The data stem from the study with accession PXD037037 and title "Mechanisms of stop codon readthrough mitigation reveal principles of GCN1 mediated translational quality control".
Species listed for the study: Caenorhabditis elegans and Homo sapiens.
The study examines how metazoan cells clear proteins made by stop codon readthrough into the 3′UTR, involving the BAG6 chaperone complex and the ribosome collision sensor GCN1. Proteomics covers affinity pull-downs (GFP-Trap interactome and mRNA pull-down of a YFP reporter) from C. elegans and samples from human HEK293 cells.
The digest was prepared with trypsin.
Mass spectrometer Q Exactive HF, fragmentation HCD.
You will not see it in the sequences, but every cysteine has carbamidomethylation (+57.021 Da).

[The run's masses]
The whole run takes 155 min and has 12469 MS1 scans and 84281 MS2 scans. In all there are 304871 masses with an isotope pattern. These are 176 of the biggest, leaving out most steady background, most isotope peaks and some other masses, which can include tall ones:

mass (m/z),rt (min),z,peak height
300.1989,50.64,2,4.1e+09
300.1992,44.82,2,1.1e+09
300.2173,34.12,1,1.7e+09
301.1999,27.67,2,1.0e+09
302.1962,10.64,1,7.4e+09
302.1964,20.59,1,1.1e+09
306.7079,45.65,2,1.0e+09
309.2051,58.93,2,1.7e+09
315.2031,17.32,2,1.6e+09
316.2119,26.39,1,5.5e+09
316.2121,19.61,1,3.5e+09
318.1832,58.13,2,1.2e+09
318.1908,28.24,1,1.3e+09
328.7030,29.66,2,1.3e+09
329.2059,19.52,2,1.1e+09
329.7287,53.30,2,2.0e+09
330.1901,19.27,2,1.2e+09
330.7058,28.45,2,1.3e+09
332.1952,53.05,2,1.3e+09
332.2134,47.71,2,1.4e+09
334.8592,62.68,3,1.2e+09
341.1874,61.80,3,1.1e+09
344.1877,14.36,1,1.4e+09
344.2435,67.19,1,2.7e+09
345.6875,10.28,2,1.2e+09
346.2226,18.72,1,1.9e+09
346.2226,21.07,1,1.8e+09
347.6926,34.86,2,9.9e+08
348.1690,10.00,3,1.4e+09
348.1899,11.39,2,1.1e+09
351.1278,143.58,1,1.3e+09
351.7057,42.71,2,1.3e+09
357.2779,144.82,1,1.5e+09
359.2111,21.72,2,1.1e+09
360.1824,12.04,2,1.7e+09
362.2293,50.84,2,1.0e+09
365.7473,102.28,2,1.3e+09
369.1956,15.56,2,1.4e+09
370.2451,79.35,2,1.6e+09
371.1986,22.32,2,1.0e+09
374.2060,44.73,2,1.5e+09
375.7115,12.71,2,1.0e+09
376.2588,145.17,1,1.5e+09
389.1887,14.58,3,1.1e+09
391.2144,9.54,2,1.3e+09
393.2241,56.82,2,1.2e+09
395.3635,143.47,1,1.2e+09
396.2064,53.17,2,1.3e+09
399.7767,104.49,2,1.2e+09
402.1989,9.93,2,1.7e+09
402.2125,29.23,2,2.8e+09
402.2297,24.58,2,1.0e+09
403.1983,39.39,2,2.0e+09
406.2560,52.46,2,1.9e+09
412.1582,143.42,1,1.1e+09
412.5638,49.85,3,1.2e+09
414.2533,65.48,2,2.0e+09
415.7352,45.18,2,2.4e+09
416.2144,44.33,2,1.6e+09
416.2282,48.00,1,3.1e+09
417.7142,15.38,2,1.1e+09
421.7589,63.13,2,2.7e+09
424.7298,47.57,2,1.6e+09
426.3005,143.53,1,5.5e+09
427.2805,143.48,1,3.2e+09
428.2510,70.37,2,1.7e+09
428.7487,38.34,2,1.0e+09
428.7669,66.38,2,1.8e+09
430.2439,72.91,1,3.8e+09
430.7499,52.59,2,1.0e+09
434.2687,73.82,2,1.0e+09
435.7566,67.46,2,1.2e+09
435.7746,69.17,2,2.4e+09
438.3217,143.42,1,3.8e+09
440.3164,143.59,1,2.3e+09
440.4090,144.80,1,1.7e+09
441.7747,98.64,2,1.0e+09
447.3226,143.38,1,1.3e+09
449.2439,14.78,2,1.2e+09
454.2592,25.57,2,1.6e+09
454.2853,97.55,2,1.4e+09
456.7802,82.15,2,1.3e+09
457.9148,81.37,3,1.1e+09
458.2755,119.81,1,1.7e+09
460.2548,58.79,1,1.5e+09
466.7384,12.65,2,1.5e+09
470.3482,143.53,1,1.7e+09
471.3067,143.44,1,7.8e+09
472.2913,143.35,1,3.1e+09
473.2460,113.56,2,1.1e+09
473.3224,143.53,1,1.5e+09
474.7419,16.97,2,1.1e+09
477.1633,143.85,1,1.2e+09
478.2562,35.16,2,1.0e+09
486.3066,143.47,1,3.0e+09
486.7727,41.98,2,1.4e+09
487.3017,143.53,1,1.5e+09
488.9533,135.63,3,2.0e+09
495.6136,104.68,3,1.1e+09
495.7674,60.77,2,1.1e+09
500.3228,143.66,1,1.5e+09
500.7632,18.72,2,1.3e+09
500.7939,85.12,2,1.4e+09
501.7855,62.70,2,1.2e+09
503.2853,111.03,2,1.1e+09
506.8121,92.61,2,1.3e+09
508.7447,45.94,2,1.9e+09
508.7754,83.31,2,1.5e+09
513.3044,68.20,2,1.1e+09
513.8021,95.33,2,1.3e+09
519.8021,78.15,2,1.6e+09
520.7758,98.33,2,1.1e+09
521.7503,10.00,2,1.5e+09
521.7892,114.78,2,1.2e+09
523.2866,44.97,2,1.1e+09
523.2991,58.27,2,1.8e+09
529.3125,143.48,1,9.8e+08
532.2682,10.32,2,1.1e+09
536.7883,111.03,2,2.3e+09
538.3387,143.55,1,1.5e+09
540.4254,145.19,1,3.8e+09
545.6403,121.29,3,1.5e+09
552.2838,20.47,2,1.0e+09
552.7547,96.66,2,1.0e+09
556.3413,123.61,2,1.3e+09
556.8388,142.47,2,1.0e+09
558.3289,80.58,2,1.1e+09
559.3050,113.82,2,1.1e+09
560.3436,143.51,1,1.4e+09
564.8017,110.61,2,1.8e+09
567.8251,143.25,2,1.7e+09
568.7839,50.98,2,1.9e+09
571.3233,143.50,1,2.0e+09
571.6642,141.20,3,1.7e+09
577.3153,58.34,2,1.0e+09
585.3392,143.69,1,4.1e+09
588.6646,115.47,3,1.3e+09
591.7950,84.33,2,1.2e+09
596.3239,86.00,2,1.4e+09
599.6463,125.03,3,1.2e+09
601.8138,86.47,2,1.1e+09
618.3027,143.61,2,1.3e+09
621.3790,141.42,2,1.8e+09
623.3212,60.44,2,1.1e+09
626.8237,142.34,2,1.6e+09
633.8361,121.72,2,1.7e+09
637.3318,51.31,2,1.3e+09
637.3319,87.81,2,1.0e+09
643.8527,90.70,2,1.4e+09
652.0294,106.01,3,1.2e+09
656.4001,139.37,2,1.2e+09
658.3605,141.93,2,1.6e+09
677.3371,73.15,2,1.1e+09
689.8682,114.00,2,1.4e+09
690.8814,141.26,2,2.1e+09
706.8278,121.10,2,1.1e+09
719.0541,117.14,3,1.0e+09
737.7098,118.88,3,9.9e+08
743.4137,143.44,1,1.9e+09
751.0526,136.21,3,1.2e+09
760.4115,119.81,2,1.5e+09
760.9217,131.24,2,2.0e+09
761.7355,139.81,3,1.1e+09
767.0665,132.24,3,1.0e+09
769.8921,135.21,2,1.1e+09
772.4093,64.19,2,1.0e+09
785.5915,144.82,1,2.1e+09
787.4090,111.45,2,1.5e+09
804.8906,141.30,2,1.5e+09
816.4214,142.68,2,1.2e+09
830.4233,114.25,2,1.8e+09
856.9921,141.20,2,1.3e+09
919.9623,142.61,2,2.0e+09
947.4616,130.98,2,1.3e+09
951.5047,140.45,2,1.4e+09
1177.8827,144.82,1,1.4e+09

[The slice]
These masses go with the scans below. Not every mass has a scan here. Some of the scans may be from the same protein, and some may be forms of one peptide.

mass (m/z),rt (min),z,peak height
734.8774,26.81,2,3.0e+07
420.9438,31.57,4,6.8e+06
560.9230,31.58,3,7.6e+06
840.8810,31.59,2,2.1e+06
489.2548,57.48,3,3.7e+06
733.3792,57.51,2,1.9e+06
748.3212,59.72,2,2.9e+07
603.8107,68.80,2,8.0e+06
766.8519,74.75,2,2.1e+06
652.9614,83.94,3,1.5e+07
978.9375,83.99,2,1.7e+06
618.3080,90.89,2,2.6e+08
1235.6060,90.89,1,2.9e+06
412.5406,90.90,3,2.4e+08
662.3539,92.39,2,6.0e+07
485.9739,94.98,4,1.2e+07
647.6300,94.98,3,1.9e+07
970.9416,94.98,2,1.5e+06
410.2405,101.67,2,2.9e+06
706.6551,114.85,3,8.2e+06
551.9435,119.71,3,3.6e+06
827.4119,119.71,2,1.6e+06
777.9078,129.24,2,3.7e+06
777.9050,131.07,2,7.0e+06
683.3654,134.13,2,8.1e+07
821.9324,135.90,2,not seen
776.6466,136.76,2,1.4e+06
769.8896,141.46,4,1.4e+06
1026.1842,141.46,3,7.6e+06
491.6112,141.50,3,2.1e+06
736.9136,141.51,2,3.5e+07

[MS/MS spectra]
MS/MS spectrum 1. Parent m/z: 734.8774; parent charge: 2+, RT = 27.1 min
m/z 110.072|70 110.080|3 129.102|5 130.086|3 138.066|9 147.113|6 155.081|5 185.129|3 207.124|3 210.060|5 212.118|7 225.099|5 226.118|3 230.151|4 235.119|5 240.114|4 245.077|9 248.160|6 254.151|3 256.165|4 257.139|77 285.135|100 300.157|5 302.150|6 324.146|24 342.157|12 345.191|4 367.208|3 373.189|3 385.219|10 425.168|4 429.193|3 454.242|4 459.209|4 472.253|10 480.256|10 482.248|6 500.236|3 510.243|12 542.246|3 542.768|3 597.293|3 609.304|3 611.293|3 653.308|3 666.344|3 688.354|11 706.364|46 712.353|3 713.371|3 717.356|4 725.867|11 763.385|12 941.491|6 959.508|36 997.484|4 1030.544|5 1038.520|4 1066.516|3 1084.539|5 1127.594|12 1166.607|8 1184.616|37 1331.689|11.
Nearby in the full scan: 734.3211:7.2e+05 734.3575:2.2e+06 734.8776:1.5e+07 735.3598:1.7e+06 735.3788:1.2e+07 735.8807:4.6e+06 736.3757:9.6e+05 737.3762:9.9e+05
Assignment: unknown

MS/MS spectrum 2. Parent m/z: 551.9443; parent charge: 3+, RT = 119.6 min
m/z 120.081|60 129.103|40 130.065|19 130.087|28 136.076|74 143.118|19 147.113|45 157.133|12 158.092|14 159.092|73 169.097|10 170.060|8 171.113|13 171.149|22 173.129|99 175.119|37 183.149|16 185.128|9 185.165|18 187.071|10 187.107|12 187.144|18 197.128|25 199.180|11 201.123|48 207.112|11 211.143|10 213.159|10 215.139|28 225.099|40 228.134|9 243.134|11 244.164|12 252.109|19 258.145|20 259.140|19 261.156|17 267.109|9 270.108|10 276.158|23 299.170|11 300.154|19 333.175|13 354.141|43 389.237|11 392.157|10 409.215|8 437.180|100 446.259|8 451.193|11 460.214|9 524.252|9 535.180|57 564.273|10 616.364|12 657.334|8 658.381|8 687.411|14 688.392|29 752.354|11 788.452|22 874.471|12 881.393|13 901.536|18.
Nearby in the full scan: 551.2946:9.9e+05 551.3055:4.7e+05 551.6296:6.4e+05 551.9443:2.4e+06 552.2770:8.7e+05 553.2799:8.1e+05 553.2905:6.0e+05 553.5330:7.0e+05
Assignment: SHEPLTDWGEIIEK, probability 99%
Ions assigned: y1-H2O = 129.10 | y1-NH3 = 130.09 | y1 = 147.11 | W immonium = 159.09 | b2 = 225.10 | y2-H2O = 258.15 | y2 = 276.16 | internal GEI = 300.15 | b3 = 354.14 | y3 = 389.24 | b4 = 451.19 | b5 = 564.27 | y6 = 688.39 | y7 = 874.47

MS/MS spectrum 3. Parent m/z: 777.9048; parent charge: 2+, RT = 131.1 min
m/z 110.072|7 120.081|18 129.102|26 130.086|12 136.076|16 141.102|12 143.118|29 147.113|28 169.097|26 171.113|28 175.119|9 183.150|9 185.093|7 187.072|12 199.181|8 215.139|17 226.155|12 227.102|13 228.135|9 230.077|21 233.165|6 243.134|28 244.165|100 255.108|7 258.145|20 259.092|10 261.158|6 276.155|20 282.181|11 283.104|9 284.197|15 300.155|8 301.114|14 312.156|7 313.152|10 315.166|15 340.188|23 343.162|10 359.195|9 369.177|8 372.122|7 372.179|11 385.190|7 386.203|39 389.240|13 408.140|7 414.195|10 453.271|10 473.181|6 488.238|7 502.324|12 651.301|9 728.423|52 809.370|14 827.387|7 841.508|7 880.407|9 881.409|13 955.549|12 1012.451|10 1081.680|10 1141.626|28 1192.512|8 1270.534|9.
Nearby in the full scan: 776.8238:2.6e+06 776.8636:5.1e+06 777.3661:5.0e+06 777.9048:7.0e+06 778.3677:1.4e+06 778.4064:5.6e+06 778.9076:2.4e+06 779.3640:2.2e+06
Assignment: AN[+0.9840]GGLGENLPELIEK, probability 98%
Ions assigned: y1-H2O = 129.10 | y1-NH3 = 130.09 | y1 = 147.11 | b2 = 187.07 | internal GGL = 228.14 | internal N[+0.9840]GG = 230.08 | y2-H2O = 258.15 | y2 = 276.16 | b4-H2O = 283.10 | internal LGE = 300.16 | b4 = 301.11 | internal LPE = 340.19 | internal N[+0.9840]GGL = 343.16 | a5 = 386.20 | y3 = 389.24 | b5 = 414.20 | internal LPEL = 453.27 | y4 = 502.32 | y6 = 728.42 | b9-H2O = 809.37 | b9 = 827.39 | y7 = 841.51 | y8 = 955.55 | y10 = 1141.63

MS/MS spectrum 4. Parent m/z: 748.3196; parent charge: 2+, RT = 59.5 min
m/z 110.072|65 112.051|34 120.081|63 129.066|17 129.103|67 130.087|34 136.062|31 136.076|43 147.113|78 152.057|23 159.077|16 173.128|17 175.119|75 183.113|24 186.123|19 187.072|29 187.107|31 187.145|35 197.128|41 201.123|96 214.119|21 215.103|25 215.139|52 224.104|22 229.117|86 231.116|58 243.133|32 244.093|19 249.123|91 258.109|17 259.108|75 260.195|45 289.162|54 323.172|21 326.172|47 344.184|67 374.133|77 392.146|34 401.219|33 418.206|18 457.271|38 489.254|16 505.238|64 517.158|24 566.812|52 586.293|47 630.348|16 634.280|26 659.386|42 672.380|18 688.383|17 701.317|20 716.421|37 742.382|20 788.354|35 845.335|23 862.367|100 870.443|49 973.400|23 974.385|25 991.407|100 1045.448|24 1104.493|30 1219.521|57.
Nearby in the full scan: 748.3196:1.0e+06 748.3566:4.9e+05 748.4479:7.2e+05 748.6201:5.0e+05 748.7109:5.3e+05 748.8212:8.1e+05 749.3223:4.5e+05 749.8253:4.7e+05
Assignment: EFDLENNESENR, probability 99%
Ions assigned: F immonium = 120.08 | y1 = 175.12 | a2 = 249.12 | b2-H2O = 259.11 | y2 = 289.16 | b3-H2O = 374.13 | b3 = 392.15 | y3 = 418.21 | b4 = 505.24 | b5 = 634.28 | b7-NH3 = 845.34 | b7 = 862.37 | b8-H2O = 973.40 | b8-NH3 = 974.39 | b8 = 991.41 | y9 = 1104.49 | y10 = 1219.52

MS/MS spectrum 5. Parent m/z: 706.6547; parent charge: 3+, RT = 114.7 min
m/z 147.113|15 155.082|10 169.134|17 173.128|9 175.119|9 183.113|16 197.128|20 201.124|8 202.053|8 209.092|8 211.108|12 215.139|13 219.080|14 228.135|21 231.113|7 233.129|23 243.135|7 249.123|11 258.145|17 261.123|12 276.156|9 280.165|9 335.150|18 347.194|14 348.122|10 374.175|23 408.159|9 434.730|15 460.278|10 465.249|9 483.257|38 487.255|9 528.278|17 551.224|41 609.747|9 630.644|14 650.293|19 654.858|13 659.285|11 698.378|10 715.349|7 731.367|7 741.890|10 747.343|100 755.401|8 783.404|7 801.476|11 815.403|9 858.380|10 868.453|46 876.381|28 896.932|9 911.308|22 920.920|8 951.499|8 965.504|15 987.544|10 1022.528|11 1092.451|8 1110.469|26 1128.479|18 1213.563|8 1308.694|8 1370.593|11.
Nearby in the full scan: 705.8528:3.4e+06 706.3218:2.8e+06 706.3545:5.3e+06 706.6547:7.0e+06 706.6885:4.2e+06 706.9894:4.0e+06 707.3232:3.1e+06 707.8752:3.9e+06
Assignment: EFSN[+0.9840]RVCFSIEPVSECR as its M+1 isotope, probability 90%
Ions assigned: y1 = 175.12 | a2 = 249.12 | y2 = 335.15 | y6^2 = 374.18 | y4 = 551.22 | y5 = 650.29 | y6 = 747.34 | y7-H2O = 858.38 | y7 = 876.38 | y15^2 = 920.92 | b9-H2O = 1110.47 | b9 = 1128.48 | b11 = 1370.59

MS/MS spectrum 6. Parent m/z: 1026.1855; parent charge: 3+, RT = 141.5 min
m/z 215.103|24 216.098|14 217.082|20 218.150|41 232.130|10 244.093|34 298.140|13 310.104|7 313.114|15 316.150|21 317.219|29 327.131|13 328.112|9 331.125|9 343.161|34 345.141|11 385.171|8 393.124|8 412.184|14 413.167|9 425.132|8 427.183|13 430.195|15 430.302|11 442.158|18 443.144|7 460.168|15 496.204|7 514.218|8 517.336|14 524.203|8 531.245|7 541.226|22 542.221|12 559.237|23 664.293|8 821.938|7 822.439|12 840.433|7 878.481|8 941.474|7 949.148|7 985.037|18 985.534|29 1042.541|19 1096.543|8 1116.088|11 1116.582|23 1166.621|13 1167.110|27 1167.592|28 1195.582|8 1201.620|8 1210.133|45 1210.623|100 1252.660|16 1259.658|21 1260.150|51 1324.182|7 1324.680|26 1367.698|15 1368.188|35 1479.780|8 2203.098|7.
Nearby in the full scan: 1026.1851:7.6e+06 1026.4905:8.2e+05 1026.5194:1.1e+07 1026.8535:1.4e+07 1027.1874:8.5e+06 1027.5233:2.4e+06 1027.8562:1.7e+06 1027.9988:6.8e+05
Assignment: VDQSEVSTFDNVIYRAPLTTCYSLVAK, probability 99%
Ions assigned: b2 = 215.10 | internal QS = 216.10 | internal SE = 217.08 | y2 = 218.15 | internal DQ = 244.09 | internal SEV-H2O = 298.14 | internal DQS-H2O = 313.11 | internal SEV = 316.15 | y3 = 317.22 | internal QSE-H2O = 327.13 | internal DQS = 331.13 | b3 = 343.16 | internal QSE = 345.14 | b4-H2O = 412.18 | b4-NH3 = 413.17 | b4 = 430.20 | y4 = 430.30 | internal DQSE = 460.17 | y5 = 517.34 | a5 = 531.25 | b5-H2O = 541.23 | b5 = 559.24 | y14^2 = 821.94 | y14^2 13C = 822.44 | y7 = 840.43 | y15^2 = 878.48 | y8 = 941.47 | y17^2 = 985.04 | y17^2 13C = 985.53 | y9 = 1042.54 | y19^2 = 1116.09 | y19^2 13C = 1116.58 | y20^2 = 1166.62 | y21-NH3^2 = 1201.62 | y21^2 = 1210.13 | y11 = 1252.66 | y22^2 = 1259.66 | y22^2 13C = 1260.15 | y23^2 = 1324.18 | y24^2 = 1367.70 | y24^2 13C = 1368.19 | y13 = 1479.78

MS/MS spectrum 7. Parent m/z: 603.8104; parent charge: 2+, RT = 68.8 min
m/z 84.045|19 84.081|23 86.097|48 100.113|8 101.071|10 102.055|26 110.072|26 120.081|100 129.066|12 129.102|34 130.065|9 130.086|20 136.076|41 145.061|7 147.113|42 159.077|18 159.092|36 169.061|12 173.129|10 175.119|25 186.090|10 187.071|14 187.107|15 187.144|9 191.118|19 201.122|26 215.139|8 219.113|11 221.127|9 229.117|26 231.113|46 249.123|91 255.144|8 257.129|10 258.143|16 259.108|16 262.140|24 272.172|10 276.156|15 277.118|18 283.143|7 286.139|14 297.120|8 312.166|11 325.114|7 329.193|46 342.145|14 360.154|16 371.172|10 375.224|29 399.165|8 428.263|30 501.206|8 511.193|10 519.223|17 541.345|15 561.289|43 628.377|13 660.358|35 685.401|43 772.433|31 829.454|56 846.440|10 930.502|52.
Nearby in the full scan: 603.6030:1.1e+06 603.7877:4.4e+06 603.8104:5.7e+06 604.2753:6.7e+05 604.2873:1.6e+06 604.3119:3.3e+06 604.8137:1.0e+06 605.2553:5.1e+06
Assignment: EFTGSGSIVGPR, probability 99%
Ions assigned: E-H2O immonium = 84.05 | L/I immonium = 86.10 | a1 = 102.06 | F immonium = 120.08 | internal GS = 145.06 | internal TG = 159.08 | internal SI-CO = 173.13 | y1 = 175.12 | internal SI = 201.12 | a2 = 249.12 | y2-NH3 = 255.14 | internal GSI = 258.14 | b2-H2O = 259.11 | y2 = 272.17 | b2 = 277.12 | y3-NH3 = 312.17 | y3 = 329.19 | b3-H2O = 360.15 | y4 = 428.26 | y5 = 541.35 | y6 = 628.38 | y7 = 685.40 | y8 = 772.43 | y9 = 829.45 | y10 = 930.50

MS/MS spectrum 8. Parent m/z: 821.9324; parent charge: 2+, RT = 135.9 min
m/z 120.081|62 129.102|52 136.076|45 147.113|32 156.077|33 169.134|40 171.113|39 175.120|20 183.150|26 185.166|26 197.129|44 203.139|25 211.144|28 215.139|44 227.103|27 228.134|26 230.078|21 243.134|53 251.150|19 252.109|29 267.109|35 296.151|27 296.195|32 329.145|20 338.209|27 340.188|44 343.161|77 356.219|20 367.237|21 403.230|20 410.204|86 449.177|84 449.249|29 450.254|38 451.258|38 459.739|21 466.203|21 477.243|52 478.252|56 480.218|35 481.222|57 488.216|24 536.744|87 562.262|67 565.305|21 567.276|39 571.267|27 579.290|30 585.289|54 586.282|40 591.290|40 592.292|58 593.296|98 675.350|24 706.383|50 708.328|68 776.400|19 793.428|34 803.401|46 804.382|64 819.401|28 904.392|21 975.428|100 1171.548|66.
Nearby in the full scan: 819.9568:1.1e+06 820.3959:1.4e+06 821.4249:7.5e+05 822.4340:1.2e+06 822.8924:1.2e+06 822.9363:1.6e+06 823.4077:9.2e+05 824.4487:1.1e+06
Assignment: KTEDTDDVAPVVAVAL, probability 90%
Ions assigned: y2 = 203.14 | b9^2 = 488.22 | b10^2 = 536.74 | b11^2 = 586.28 | b8 = 904.39 | b9 = 975.43 | b11 = 1171.55

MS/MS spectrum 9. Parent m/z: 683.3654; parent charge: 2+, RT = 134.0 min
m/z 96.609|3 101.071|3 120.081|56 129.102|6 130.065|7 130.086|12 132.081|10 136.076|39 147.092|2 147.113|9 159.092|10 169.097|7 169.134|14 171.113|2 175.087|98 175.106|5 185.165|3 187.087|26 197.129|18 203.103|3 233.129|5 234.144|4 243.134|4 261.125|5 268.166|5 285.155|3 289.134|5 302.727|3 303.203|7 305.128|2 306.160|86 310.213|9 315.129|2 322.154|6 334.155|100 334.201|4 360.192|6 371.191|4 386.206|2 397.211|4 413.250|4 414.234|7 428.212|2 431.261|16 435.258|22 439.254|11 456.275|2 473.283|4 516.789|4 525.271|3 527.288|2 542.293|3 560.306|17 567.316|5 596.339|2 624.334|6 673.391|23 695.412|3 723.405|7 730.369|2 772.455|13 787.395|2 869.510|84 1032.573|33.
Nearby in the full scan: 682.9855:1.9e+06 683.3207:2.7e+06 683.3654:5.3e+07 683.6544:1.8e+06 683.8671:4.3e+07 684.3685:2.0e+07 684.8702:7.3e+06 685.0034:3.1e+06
Assignment: FWYPVIEQGVK, probability 99%
Ions assigned: Q immonium = 101.07 | F immonium = 120.08 | y1-H2O = 129.10 | y1-NH3 = 130.09 | Y immonium = 136.08 | y1 = 147.11 | W immonium = 159.09 | internal PV-CO = 169.13 | internal PV = 197.13 | internal YP-CO = 233.13 | internal IE = 243.13 | internal YP = 261.13 | internal QGV = 285.16 | y3 = 303.20 | a2 = 306.16 | internal PVI = 310.21 | internal EQG = 315.13 | b2 = 334.16 | internal YPV = 360.19 | internal IEQ = 371.19 | y4-H2O = 413.25 | y4-NH3 = 414.23 | internal IEQG = 428.21 | y4 = 431.26 | y8^2 = 435.26 | internal PVIE = 439.25 | y9^2 = 516.79 | y5-H2O = 542.29 | y5 = 560.31 | internal PVIEQ = 567.32 | internal PVIEQG = 624.33 | y6 = 673.39 | y7 = 772.46 | y8 = 869.51 | y9 = 1032.57

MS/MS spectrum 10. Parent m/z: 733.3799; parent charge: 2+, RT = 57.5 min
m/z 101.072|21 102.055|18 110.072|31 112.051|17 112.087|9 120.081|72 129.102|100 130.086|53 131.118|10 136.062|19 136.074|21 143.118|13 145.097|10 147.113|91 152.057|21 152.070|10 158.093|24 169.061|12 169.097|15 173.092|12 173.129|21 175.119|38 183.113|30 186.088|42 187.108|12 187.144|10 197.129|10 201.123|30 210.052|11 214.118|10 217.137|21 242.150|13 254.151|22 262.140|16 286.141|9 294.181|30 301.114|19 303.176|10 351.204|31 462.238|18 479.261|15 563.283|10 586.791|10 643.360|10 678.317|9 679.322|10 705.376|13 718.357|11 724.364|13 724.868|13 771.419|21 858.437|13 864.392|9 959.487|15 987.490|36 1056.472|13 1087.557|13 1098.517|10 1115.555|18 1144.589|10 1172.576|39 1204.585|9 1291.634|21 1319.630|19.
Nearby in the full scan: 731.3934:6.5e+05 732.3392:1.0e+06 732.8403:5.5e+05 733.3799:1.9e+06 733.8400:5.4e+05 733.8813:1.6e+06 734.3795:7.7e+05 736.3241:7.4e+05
Assignment: MIREIQSEQGFK, probability 99%
Ions assigned: Q immonium = 101.07 | E immonium = 102.06 | R-NH3 immonium = 112.09 | F immonium = 120.08 | y1-H2O = 129.10 | y1-NH3 = 130.09 | y1 = 147.11 | internal QG-CO = 158.09 | internal QG = 186.09 | a2 = 217.14 | internal IQ = 242.15 | y2 = 294.18 | y3 = 351.20 | y4-NH3 = 462.24 | y4 = 479.26 | b10^2 = 586.79 | b5 = 643.36 | y6-NH3 = 678.32 | parent-H2O^2 = 724.36 | parent-NH3^2 = 724.87 | b6 = 771.42 | b7 = 858.44 | b8 = 987.49 | a9 = 1087.56 | b9-NH3 = 1098.52 | b9 = 1115.56 | b10 = 1172.58 | y10-NH3 = 1204.59 | b11 = 1319.63

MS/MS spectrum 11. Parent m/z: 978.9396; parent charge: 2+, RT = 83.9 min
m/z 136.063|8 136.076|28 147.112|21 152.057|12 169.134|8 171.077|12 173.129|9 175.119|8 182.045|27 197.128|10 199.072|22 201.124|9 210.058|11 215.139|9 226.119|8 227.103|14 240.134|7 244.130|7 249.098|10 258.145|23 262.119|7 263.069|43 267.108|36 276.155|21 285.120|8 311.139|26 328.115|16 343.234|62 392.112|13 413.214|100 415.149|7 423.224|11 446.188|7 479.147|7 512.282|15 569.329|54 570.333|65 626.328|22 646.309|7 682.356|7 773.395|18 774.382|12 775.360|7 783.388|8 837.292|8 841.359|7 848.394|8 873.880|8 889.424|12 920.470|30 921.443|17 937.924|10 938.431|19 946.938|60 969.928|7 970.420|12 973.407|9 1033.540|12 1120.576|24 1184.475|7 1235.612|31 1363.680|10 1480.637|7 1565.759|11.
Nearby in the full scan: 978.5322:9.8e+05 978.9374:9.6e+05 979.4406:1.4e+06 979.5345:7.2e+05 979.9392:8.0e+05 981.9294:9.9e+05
Assignment: DM[+15.9949]ESDKDSLFFNVHEK, probability 99%
Ions assigned: y1 = 147.11 | internal SL-CO = 173.13 | b2-CH4SO = 199.07 | internal SL = 201.12 | internal DK = 244.13 | internal HE-H2O = 249.10 | y2-H2O = 258.15 | internal FN = 262.12 | b2 = 263.07 | internal HE = 267.11 | y2 = 276.16 | b3-CH4SO = 328.12 | b3 = 392.11 | y3 = 413.21 | b4-CH4SO = 415.15 | internal SDKD = 446.19 | b4 = 479.15 | y4 = 512.28 | y5 = 626.33 | y11^2 = 682.36 | y6 = 773.40 | y13-H2O^2 = 774.38 | y13^2 = 783.39 | b7 = 837.29 | b14^2 = 841.36 | y7 = 920.47 | parent-CH4SO^2 = 946.94 | parent-H2O^2 = 969.93 | parent-NH3^2 = 970.42 | b9-CH4SO = 973.41 | y8 = 1033.54 | y9 = 1120.58 | b10 = 1184.48 | y10 = 1235.61 | y13 = 1565.76

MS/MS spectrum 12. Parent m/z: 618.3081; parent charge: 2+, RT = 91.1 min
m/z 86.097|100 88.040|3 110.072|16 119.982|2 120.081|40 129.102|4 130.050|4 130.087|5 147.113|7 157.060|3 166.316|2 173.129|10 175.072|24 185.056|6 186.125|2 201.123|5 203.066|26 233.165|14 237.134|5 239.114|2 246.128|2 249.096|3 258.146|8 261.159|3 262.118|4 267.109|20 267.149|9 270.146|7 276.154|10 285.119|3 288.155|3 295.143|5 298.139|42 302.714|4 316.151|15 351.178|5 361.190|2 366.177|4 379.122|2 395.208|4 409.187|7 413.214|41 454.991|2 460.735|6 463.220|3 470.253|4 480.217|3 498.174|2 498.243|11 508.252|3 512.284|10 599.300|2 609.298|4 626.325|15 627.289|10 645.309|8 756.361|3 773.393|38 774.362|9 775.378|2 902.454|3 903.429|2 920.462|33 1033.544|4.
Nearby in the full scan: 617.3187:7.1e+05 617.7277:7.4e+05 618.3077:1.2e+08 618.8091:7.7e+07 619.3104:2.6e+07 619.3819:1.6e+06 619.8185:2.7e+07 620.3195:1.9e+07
Against scan 11, the neutral mass is about 721.26 Da lighter. The peaks in common include scan 11's y1, y2, y3, y4, y5, y6, y7 and y8. Moved by the same mass: scan 11's b10 to 463.22 (b4 here).
Assignment: DSLFFNVHEK, probability 99%
Ions assigned: L/I immonium = 86.10 | a1 = 88.04 | H immonium = 110.07 | F immonium = 120.08 | y1-H2O = 129.10 | y1-NH3 = 130.09 | y1 = 147.11 | internal SL-CO = 173.13 | a2 = 175.07 | b2-H2O = 185.06 | internal SL = 201.12 | b2 = 203.07 | internal LF-CO = 233.17 | internal VH = 237.13 | internal HE-CO = 239.11 | internal HE-H2O = 249.10 | y2-H2O = 258.15 | internal LF = 261.16 | internal FN = 262.12 | internal HE = 267.11 | internal FF-CO = 267.15 | y2 = 276.15 | a3 = 288.16 | internal FF = 295.14 | b3-H2O = 298.14 | b3 = 316.15 | internal NVH = 351.18 | internal FNV = 361.19 | internal VHE = 366.18 | internal FFN = 409.19 | y3 = 413.21 | y7^2 = 460.74 | b4 = 463.22 | internal NVHE = 480.22 | internal FNVH = 498.24 | internal FFNV = 508.25 | y4 = 512.28 | parent-H2O^2 = 609.30 | y5 = 626.33 | y6-NH3 = 756.36 | y6 = 773.39 | y7-H2O = 902.45 | y7-NH3 = 903.43 | y7 = 920.46 | y8 = 1033.54

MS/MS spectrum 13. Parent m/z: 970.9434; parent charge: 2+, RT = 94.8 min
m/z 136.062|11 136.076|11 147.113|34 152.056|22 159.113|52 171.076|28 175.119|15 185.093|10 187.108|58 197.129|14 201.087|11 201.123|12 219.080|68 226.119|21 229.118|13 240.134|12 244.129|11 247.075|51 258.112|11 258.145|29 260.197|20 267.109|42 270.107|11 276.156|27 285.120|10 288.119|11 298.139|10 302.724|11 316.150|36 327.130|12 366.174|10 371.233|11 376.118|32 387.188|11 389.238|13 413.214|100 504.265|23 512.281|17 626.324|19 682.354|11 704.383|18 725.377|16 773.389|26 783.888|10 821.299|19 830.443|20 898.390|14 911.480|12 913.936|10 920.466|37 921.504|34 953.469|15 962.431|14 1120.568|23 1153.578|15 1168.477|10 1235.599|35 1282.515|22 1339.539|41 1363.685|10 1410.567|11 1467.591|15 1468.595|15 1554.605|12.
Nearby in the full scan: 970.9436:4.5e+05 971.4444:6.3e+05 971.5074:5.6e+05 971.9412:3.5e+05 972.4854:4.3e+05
Compared with scan 11, the neutral mass is about 15.99 Da lighter. The peaks in common include that scan's y3, y4, y5, y6, y7, y9, y10 and y11^2. Moved by the same mass: that scan's b2 to 247.08, b3 to 376.12, b7 to 821.30, b10 to 1168.48.
Assignment: DMESDKDSLFFNVHEK, probability 99%
Ions assigned: y1 = 147.11 | internal SL = 201.12 | a2 = 219.08 | internal DK = 244.13 | b2 = 247.08 | y2-H2O = 258.15 | internal HE = 267.11 | y2 = 276.16 | internal DSL-H2O = 298.14 | internal DSL = 316.15 | internal VHE = 366.17 | b3 = 376.12 | y3 = 413.21 | y4 = 512.28 | y5 = 626.32 | y11^2 = 682.35 | y6 = 773.39 | b7 = 821.30 | y7 = 920.47 | parent-NH3^2 = 962.43 | y9 = 1120.57 | b10 = 1168.48 | y10 = 1235.60 | y11 = 1363.69

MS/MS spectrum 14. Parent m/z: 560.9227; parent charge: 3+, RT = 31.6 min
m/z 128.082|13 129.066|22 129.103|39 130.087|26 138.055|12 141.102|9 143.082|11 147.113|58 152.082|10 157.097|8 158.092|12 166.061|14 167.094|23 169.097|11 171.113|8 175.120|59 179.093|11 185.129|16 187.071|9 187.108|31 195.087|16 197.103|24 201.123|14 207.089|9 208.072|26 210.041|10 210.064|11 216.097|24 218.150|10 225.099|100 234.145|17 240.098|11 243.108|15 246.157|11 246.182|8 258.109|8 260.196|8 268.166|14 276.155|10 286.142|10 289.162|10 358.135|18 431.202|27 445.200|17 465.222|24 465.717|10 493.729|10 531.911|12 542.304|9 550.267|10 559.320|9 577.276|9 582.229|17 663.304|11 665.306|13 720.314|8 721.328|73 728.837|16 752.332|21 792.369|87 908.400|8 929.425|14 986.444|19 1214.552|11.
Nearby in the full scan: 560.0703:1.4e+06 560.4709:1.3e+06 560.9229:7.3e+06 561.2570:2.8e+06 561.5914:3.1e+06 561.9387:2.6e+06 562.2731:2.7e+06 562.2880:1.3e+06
Assignment: SHNQDLGHAGSCLQ[+0.9840]R, probability 98%
Ions assigned: internal AG = 129.07 | y1-NH3 = 158.09 | internal GH-CO = 167.09 | internal LG = 171.11 | y1 = 175.12 | internal GH = 195.09 | a2 = 197.10 | b2-H2O = 207.09 | internal AGS = 216.10 | b2 = 225.10 | internal NQ = 243.11 | internal DLG = 286.14 | internal NQD = 358.14 | b8^2 = 445.20 | y8^2 = 465.22 | y9^2 = 493.73 | y14^3 = 531.91 | y10^2 = 550.27 | y4 = 577.28 | b5 = 582.23 | y12-NH3^2 = 663.30 | y13-NH3^2 = 720.31 | y6 = 721.33 | y13^2 = 728.84 | b7 = 752.33 | y7 = 792.37 | y8 = 929.43 | y9 = 986.44 | y11 = 1214.55

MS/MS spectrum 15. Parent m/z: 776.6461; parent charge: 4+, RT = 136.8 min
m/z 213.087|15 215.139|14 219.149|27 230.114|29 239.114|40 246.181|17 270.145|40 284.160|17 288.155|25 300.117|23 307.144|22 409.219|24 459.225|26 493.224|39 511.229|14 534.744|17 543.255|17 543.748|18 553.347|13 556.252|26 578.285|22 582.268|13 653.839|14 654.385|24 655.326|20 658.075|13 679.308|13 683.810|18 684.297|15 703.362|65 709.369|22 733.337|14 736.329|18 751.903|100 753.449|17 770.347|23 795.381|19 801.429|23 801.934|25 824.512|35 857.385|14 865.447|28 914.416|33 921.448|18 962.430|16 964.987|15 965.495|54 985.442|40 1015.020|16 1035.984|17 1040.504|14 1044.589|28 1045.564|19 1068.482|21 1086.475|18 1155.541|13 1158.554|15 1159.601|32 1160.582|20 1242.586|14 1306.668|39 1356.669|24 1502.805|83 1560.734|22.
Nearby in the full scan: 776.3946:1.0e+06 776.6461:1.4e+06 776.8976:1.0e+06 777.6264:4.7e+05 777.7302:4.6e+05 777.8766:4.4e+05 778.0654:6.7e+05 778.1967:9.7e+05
Assignment: THGLM[+15.9949]VDSGATQTSVVPVFDGYAVTHAVVK as its M+1 isotope, probability 98%
Ions assigned: internal TQ = 230.11 | b2 = 239.11 | y2 = 246.18 | internal TSV-H2O = 270.15 | internal TSV = 288.16 | b4 = 409.22 | internal PVFD = 459.23 | b10^2 = 493.22 | b11-H2O^2 = 534.74 | b11^2 = 543.75 | y5 = 553.35 | b5 = 556.25 | y12^2 = 653.84 | y6 = 654.39 | b6 = 655.33 | internal PVFDGY = 679.31 | y14^2 = 751.90 | y7 = 753.45 | b7 = 770.35 | y15^2 = 801.43 | y15^2 13C = 801.93 | y8 = 824.51 | b8 = 857.39 | b9 = 914.42 | b10-CH4SO = 921.45 | b10 = 985.44 | y10 = 1044.59 | b11-H2O = 1068.48 | b11 = 1086.48 | y11 = 1159.60 | y12 = 1306.67 | y14 = 1502.81

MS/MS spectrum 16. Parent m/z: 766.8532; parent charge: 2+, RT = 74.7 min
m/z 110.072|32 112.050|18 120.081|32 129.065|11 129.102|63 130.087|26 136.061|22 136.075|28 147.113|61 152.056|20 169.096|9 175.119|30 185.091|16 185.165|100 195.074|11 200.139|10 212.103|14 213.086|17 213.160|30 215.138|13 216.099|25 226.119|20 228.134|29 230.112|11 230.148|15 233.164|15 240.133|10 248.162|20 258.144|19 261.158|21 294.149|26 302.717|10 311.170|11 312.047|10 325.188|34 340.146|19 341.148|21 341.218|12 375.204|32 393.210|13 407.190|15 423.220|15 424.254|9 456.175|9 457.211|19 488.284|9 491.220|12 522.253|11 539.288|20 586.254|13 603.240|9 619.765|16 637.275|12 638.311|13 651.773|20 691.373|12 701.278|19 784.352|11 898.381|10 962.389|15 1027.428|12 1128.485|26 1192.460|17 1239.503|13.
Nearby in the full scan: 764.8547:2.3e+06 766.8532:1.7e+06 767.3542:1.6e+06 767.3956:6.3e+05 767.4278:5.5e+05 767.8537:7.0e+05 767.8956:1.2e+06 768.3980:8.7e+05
Assignment: LVQTENFDEYM[+15.9949]K, probability 99%
Ions assigned: F immonium = 120.08 | y1-H2O = 129.10 | y1-NH3 = 130.09 | Y immonium = 136.08 | y1 = 147.11 | a2 = 185.17 | b2 = 213.16 | y2-CH4SO = 230.15 | y2 = 294.15 | b3 = 341.22 | y3-CH4SO = 393.21 | b4-H2O = 424.25 | y3 = 457.21 | y4-CH4SO = 522.25 | y4 = 586.25 | y10-H2O^2 = 651.77 | y5 = 701.28 | y6-CH4SO = 784.35 | y7 = 962.39 | y9-CH4SO = 1128.49 | y9 = 1192.46

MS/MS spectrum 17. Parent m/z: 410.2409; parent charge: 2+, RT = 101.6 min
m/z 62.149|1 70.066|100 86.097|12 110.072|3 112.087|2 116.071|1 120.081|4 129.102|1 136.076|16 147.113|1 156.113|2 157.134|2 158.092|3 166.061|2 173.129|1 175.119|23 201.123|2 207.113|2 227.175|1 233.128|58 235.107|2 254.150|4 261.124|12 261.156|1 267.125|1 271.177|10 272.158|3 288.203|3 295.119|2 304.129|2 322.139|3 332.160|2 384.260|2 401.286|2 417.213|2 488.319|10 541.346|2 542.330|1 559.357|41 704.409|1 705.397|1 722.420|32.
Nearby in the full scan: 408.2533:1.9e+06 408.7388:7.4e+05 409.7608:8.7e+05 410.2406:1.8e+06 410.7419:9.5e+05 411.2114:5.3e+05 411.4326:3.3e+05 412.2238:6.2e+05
Assignment: M[+15.9949]IASLIR, probability 85%; alternatively none of these, probability 15%
Ions assigned: L/I immonium = 86.10 | R-NH3 immonium = 112.09 | y1-NH3 = 158.09 | internal SL-CO = 173.13 | y1 = 175.12 | internal SL = 201.12 | internal LI = 227.18 | internal IAS-H2O = 254.15 | b2 = 261.12 | y2-NH3 = 271.18 | internal IAS = 272.16 | y2 = 288.20 | b3 = 332.16 | y3-NH3 = 384.26 | y3 = 401.29 | y4 = 488.32 | y5-H2O = 541.35 | y5-NH3 = 542.33 | y5 = 559.36

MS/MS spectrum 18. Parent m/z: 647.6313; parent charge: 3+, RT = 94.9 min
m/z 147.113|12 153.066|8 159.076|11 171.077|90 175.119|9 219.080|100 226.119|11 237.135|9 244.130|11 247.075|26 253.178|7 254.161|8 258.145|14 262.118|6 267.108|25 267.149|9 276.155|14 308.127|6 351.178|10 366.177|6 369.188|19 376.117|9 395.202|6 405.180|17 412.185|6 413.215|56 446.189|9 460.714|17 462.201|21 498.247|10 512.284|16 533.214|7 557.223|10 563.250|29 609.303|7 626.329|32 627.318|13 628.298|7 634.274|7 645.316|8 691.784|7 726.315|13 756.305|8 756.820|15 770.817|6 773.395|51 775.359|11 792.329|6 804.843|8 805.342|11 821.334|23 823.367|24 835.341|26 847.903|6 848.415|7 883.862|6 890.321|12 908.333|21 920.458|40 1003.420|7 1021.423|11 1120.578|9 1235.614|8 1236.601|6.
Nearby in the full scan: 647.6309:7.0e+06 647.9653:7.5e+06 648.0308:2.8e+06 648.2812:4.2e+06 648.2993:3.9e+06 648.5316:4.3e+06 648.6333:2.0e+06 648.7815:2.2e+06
Same neutral mass as scan 13, in a different charge state and at about the same time. The peaks in common include scan 13's y2, y3, y4, y5, y6, y7, y9 and y10.
Assignment: DMESDKDSLFFNVHEK, probability 99%
Ions assigned: y1 = 147.11 | a2 = 219.08 | internal VH = 237.14 | internal DK = 244.13 | b2 = 247.08 | y2-H2O = 258.15 | internal FN = 262.12 | internal HE = 267.11 | y2 = 276.16 | internal NVH = 351.18 | internal VHE = 366.18 | b3 = 376.12 | y3-H2O = 395.20 | y3 = 413.22 | internal SDKD = 446.19 | internal FNVH = 498.25 | y4 = 512.28 | y5-NH3 = 609.30 | y5 = 626.33 | y6 = 773.40 | y14^2 = 847.90 | b8-H2O = 890.32 | b8 = 908.33 | y7 = 920.46 | b9 = 1021.42 | y9 = 1120.58 | y10 = 1235.61

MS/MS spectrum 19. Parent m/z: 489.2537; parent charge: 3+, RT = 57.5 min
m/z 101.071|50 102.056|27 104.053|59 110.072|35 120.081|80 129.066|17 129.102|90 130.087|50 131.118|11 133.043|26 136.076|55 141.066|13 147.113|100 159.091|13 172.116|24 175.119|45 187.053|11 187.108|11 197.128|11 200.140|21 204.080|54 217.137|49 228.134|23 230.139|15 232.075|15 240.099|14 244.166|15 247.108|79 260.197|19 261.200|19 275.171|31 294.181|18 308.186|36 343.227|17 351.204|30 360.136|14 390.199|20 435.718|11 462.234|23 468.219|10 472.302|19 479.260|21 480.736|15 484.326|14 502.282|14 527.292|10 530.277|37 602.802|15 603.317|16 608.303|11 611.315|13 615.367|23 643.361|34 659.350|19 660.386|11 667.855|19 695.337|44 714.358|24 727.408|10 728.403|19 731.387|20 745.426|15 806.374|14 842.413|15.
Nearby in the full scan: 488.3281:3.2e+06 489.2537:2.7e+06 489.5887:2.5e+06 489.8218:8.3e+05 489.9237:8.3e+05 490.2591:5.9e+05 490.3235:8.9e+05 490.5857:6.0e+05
Same neutral mass as scan 10, at another charge and at about the same time. Recurring here: scan 10's b5, y1, y2, y3 and y4.
Assignment: MIREIQSEQGFK, probability 99%
Ions assigned: Q immonium = 101.07 | E immonium = 102.06 | M immonium = 104.05 | F immonium = 120.08 | y1-H2O = 129.10 | y1-NH3 = 130.09 | y1 = 147.11 | a2 = 217.14 | y2 = 294.18 | y3 = 351.20 | y4-NH3 = 462.23 | y4 = 479.26 | a4 = 502.28 | internal REIQ = 527.29 | b4 = 530.28 | y10-NH3^2 = 602.80 | y5 = 608.30 | y10^2 = 611.32 | a5 = 615.37 | b5 = 643.36 | y11-NH3^2 = 659.35 | y11^2 = 667.86 | y6 = 695.34 | y7-NH3 = 806.37

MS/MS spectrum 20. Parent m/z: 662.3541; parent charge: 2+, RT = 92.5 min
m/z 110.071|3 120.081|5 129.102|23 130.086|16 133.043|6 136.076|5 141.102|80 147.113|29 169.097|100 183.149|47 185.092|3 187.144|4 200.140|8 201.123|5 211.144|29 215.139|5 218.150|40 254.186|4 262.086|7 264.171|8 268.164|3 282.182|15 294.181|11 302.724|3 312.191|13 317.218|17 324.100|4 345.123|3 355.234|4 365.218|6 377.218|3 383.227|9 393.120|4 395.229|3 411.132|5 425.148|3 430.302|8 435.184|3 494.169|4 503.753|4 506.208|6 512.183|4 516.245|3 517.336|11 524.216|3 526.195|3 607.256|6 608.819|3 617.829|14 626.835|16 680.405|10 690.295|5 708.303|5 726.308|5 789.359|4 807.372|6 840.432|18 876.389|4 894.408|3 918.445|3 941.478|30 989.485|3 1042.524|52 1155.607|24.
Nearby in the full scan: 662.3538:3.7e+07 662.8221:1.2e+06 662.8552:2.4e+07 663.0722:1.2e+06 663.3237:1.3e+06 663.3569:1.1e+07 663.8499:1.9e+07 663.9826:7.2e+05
Against scan 6, the neutral mass is about 1752.84 Da lighter. Shared peaks include that scan's y2, y3, y4, y5, y7, y8 and y9.
Assignment: APLTTCYSLVAK, probability 99%
Ions assigned: y1-H2O = 129.10 | y1-NH3 = 130.09 | C(cam) immonium = 133.04 | Y immonium = 136.08 | a2 = 141.10 | y1 = 147.11 | b2 = 169.10 | internal PL-CO = 183.15 | internal LT-CO = 187.14 | y2-H2O = 200.14 | y2-NH3 = 201.12 | internal PL = 211.14 | internal LT = 215.14 | y2 = 218.15 | a3 = 254.19 | internal TC = 262.09 | b3-H2O = 264.17 | b3 = 282.18 | internal PLT-H2O = 294.18 | internal PLT = 312.19 | y3 = 317.22 | internal CY = 324.10 | a4 = 355.23 | b4-H2O = 365.22 | b4 = 383.23 | internal CYS-H2O = 393.12 | internal CYS = 411.13 | internal TCY = 425.15 | y4 = 430.30 | internal TCYS = 512.18 | y5 = 517.34 | internal CYSL = 524.22 | internal TTCY = 526.20 | y11-H2O^2 = 617.83 | y11^2 = 626.84 | y6 = 680.41 | b7-H2O = 789.36 | b7 = 807.37 | y7 = 840.43 | b8-H2O = 876.39 | b8 = 894.41 | y8 = 941.48 | b9-H2O = 989.49 | y9 = 1042.52 | y10 = 1155.61

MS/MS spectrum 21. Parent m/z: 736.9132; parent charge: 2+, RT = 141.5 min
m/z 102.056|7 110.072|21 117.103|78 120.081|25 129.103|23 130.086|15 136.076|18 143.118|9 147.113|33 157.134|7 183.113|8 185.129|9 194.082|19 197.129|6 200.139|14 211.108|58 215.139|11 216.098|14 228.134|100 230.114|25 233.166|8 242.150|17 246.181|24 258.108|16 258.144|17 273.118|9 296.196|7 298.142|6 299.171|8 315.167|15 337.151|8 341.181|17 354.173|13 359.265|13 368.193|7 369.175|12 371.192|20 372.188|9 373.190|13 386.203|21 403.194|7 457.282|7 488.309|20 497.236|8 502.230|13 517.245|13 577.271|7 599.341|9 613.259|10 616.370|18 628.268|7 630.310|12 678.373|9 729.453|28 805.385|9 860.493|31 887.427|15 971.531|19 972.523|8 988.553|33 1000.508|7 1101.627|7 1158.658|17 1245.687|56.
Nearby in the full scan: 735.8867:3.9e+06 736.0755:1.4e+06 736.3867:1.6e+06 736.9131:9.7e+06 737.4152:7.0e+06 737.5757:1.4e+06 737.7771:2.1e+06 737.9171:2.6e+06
Assignment: VQSGIQMLQEIVK, probability 99%
Ions assigned: E immonium = 102.06 | y1-H2O = 129.10 | y1-NH3 = 130.09 | y1 = 147.11 | a2 = 200.14 | b2-NH3 = 211.11 | internal QS = 216.10 | b2 = 228.13 | internal QE-CO = 230.11 | internal IQ = 242.15 | y2 = 246.18 | internal QE = 258.11 | internal SGI = 258.14 | internal QSG = 273.12 | b3-NH3 = 298.14 | internal GIQ = 299.17 | b3 = 315.17 | y3 = 359.27 | internal LQE = 371.19 | b4 = 372.19 | internal IQM = 373.19 | internal QSGI = 386.20 | y4 = 488.31 | internal MLQE = 502.23 | y5-NH3 = 599.34 | y5 = 616.37 | y12-H2O^2 = 678.37 | y6 = 729.45 | y7 = 860.49 | y8-NH3 = 971.53 | y8 = 988.55 | y9 = 1101.63 | y10 = 1158.66 | y11 = 1245.69

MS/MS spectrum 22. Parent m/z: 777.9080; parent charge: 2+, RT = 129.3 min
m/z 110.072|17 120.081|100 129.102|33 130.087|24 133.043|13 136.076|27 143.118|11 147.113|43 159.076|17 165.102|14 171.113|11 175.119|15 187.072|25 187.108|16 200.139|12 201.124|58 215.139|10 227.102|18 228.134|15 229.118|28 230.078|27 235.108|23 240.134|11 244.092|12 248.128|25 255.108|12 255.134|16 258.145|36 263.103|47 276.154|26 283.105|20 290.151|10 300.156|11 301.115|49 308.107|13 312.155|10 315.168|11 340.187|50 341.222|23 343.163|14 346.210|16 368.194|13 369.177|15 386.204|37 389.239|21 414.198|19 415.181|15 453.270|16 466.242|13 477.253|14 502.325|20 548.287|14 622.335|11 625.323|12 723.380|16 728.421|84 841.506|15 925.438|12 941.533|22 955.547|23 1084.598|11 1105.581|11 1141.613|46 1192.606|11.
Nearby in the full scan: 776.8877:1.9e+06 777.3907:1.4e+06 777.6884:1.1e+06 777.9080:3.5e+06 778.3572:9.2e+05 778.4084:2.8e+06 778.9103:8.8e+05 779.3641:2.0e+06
Same precursor as scan 3, but 2 min earlier. Shared peaks include scan 3's y1, y2, y3, y4, y6, y7, y8 and y10.
Assignment: AN[+0.9840]GGLGENLPELIEK, probability 98%
Ions assigned: y1-H2O = 129.10 | y1-NH3 = 130.09 | y1 = 147.11 | a2 = 159.08 | b2 = 187.07 | internal GGL = 228.13 | internal N[+0.9840]GG = 230.08 | b3 = 244.09 | y2-H2O = 258.15 | y2 = 276.15 | b4-H2O = 283.11 | internal LGE = 300.16 | b4 = 301.12 | internal LPE = 340.19 | internal N[+0.9840]GGL = 343.16 | a5 = 386.20 | y3 = 389.24 | b5 = 414.20 | internal LPEL = 453.27 | y4 = 502.33 | y6 = 728.42 | y7 = 841.51 | y8 = 955.55 | y9 = 1084.60 | y10 = 1141.61

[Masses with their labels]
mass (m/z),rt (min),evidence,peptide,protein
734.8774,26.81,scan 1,unknown,-
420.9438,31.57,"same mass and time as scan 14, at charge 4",SHNQDLGHAGSCLQ[+0.9840]R,let-2
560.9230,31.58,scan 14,SHNQDLGHAGSCLQ[+0.9840]R,let-2
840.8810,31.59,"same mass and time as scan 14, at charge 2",SHNQDLGHAGSCLQ[+0.9840]R,let-2
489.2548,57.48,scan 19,MIREIQSEQGFK,vit-5 (or a close relative)
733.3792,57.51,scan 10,MIREIQSEQGFK,vit-5 (or a close relative)
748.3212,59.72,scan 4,EFDLENNESENR,vit-5 (or a close relative)
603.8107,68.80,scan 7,EFTGSGSIVGPR,let-2
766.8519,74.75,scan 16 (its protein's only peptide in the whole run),LVQTENFDEYM[+15.9949]K,lbp-7 (rests on one peptide)
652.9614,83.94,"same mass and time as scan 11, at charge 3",DM[+15.9949]ESDKDSLFFNVHEK,vit-5 (or a close relative)
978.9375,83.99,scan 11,DM[+15.9949]ESDKDSLFFNVHEK,vit-5 (or a close relative)
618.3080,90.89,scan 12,DSLFFNVHEK,vit-5 (or a close relative)
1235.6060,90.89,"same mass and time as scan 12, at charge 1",DSLFFNVHEK,vit-5 (or a close relative)
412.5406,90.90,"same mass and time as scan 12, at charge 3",DSLFFNVHEK,vit-5 (or a close relative)
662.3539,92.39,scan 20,APLTTCYSLVAK,vit-5 (or a close relative)
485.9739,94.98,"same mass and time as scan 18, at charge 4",DMESDKDSLFFNVHEK,vit-5 (or a close relative)
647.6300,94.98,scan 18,DMESDKDSLFFNVHEK,vit-5 (or a close relative)
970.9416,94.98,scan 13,DMESDKDSLFFNVHEK,vit-5 (or a close relative)
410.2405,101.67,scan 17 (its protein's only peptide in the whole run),M[+15.9949]IASLIR,gly-6 (rests on one peptide)
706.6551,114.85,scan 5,EFSN[+0.9840]RVCFSIEPVSECR as its M+1 isotope,vit-5 (or a close relative)
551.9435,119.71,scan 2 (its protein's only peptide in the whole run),SHEPLTDWGEIIEK,pus-1 (rests on one peptide)
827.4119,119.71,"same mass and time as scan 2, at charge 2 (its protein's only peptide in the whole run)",SHEPLTDWGEIIEK,pus-1 (rests on one peptide)
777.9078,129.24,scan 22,AN[+0.9840]GGLGENLPELIEK,mrpl-1
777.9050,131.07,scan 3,AN[+0.9840]GGLGENLPELIEK,mrpl-1
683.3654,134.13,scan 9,FWYPVIEQGVK,vit-5 (or a close relative)
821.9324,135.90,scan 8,KTEDTDDVAPVVAVAL,mrpl-1
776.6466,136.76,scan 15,THGLM[+15.9949]VDSGATQTSVVPVFDGYAVTHAVVK as its M+1 isotope,swsn-6
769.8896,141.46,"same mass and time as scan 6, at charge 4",VDQSEVSTFDNVIYRAPLTTCYSLVAK,vit-5 (or a close relative)
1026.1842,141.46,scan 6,VDQSEVSTFDNVIYRAPLTTCYSLVAK,vit-5 (or a close relative)
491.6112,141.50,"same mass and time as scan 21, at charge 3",VQSGIQMLQEIVK,vit-5 (or a close relative)
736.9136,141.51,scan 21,VQSGIQMLQEIVK,vit-5 (or a close relative)

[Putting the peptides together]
- Scans 3, 8 and 22: 2 peptides of 39S ribosomal protein L1, mitochondrial (mrpl-1, Q7KPW7). These scans cover residues 243-257 and 362-377 of its 377 residues.
- Scans 4, 5, 6, 9, 10, 11, 12, 13, 18, 19, 20 and 21: 9 peptides of Vitellogenin-5 (vit-5, P06125). These scans cover residues 161-176, 737-749, 884-894, 1046-1057, 1064-1075, 1310-1336 and 1527-1543 of its 1603 residues. Each could also come from a close relative.
- Scans 7 and 14: 2 peptides of Collagen alpha-2(IV) chain (let-2, P17140). These scans cover residues 244-255 and 1568-1582 of its 1758 residues.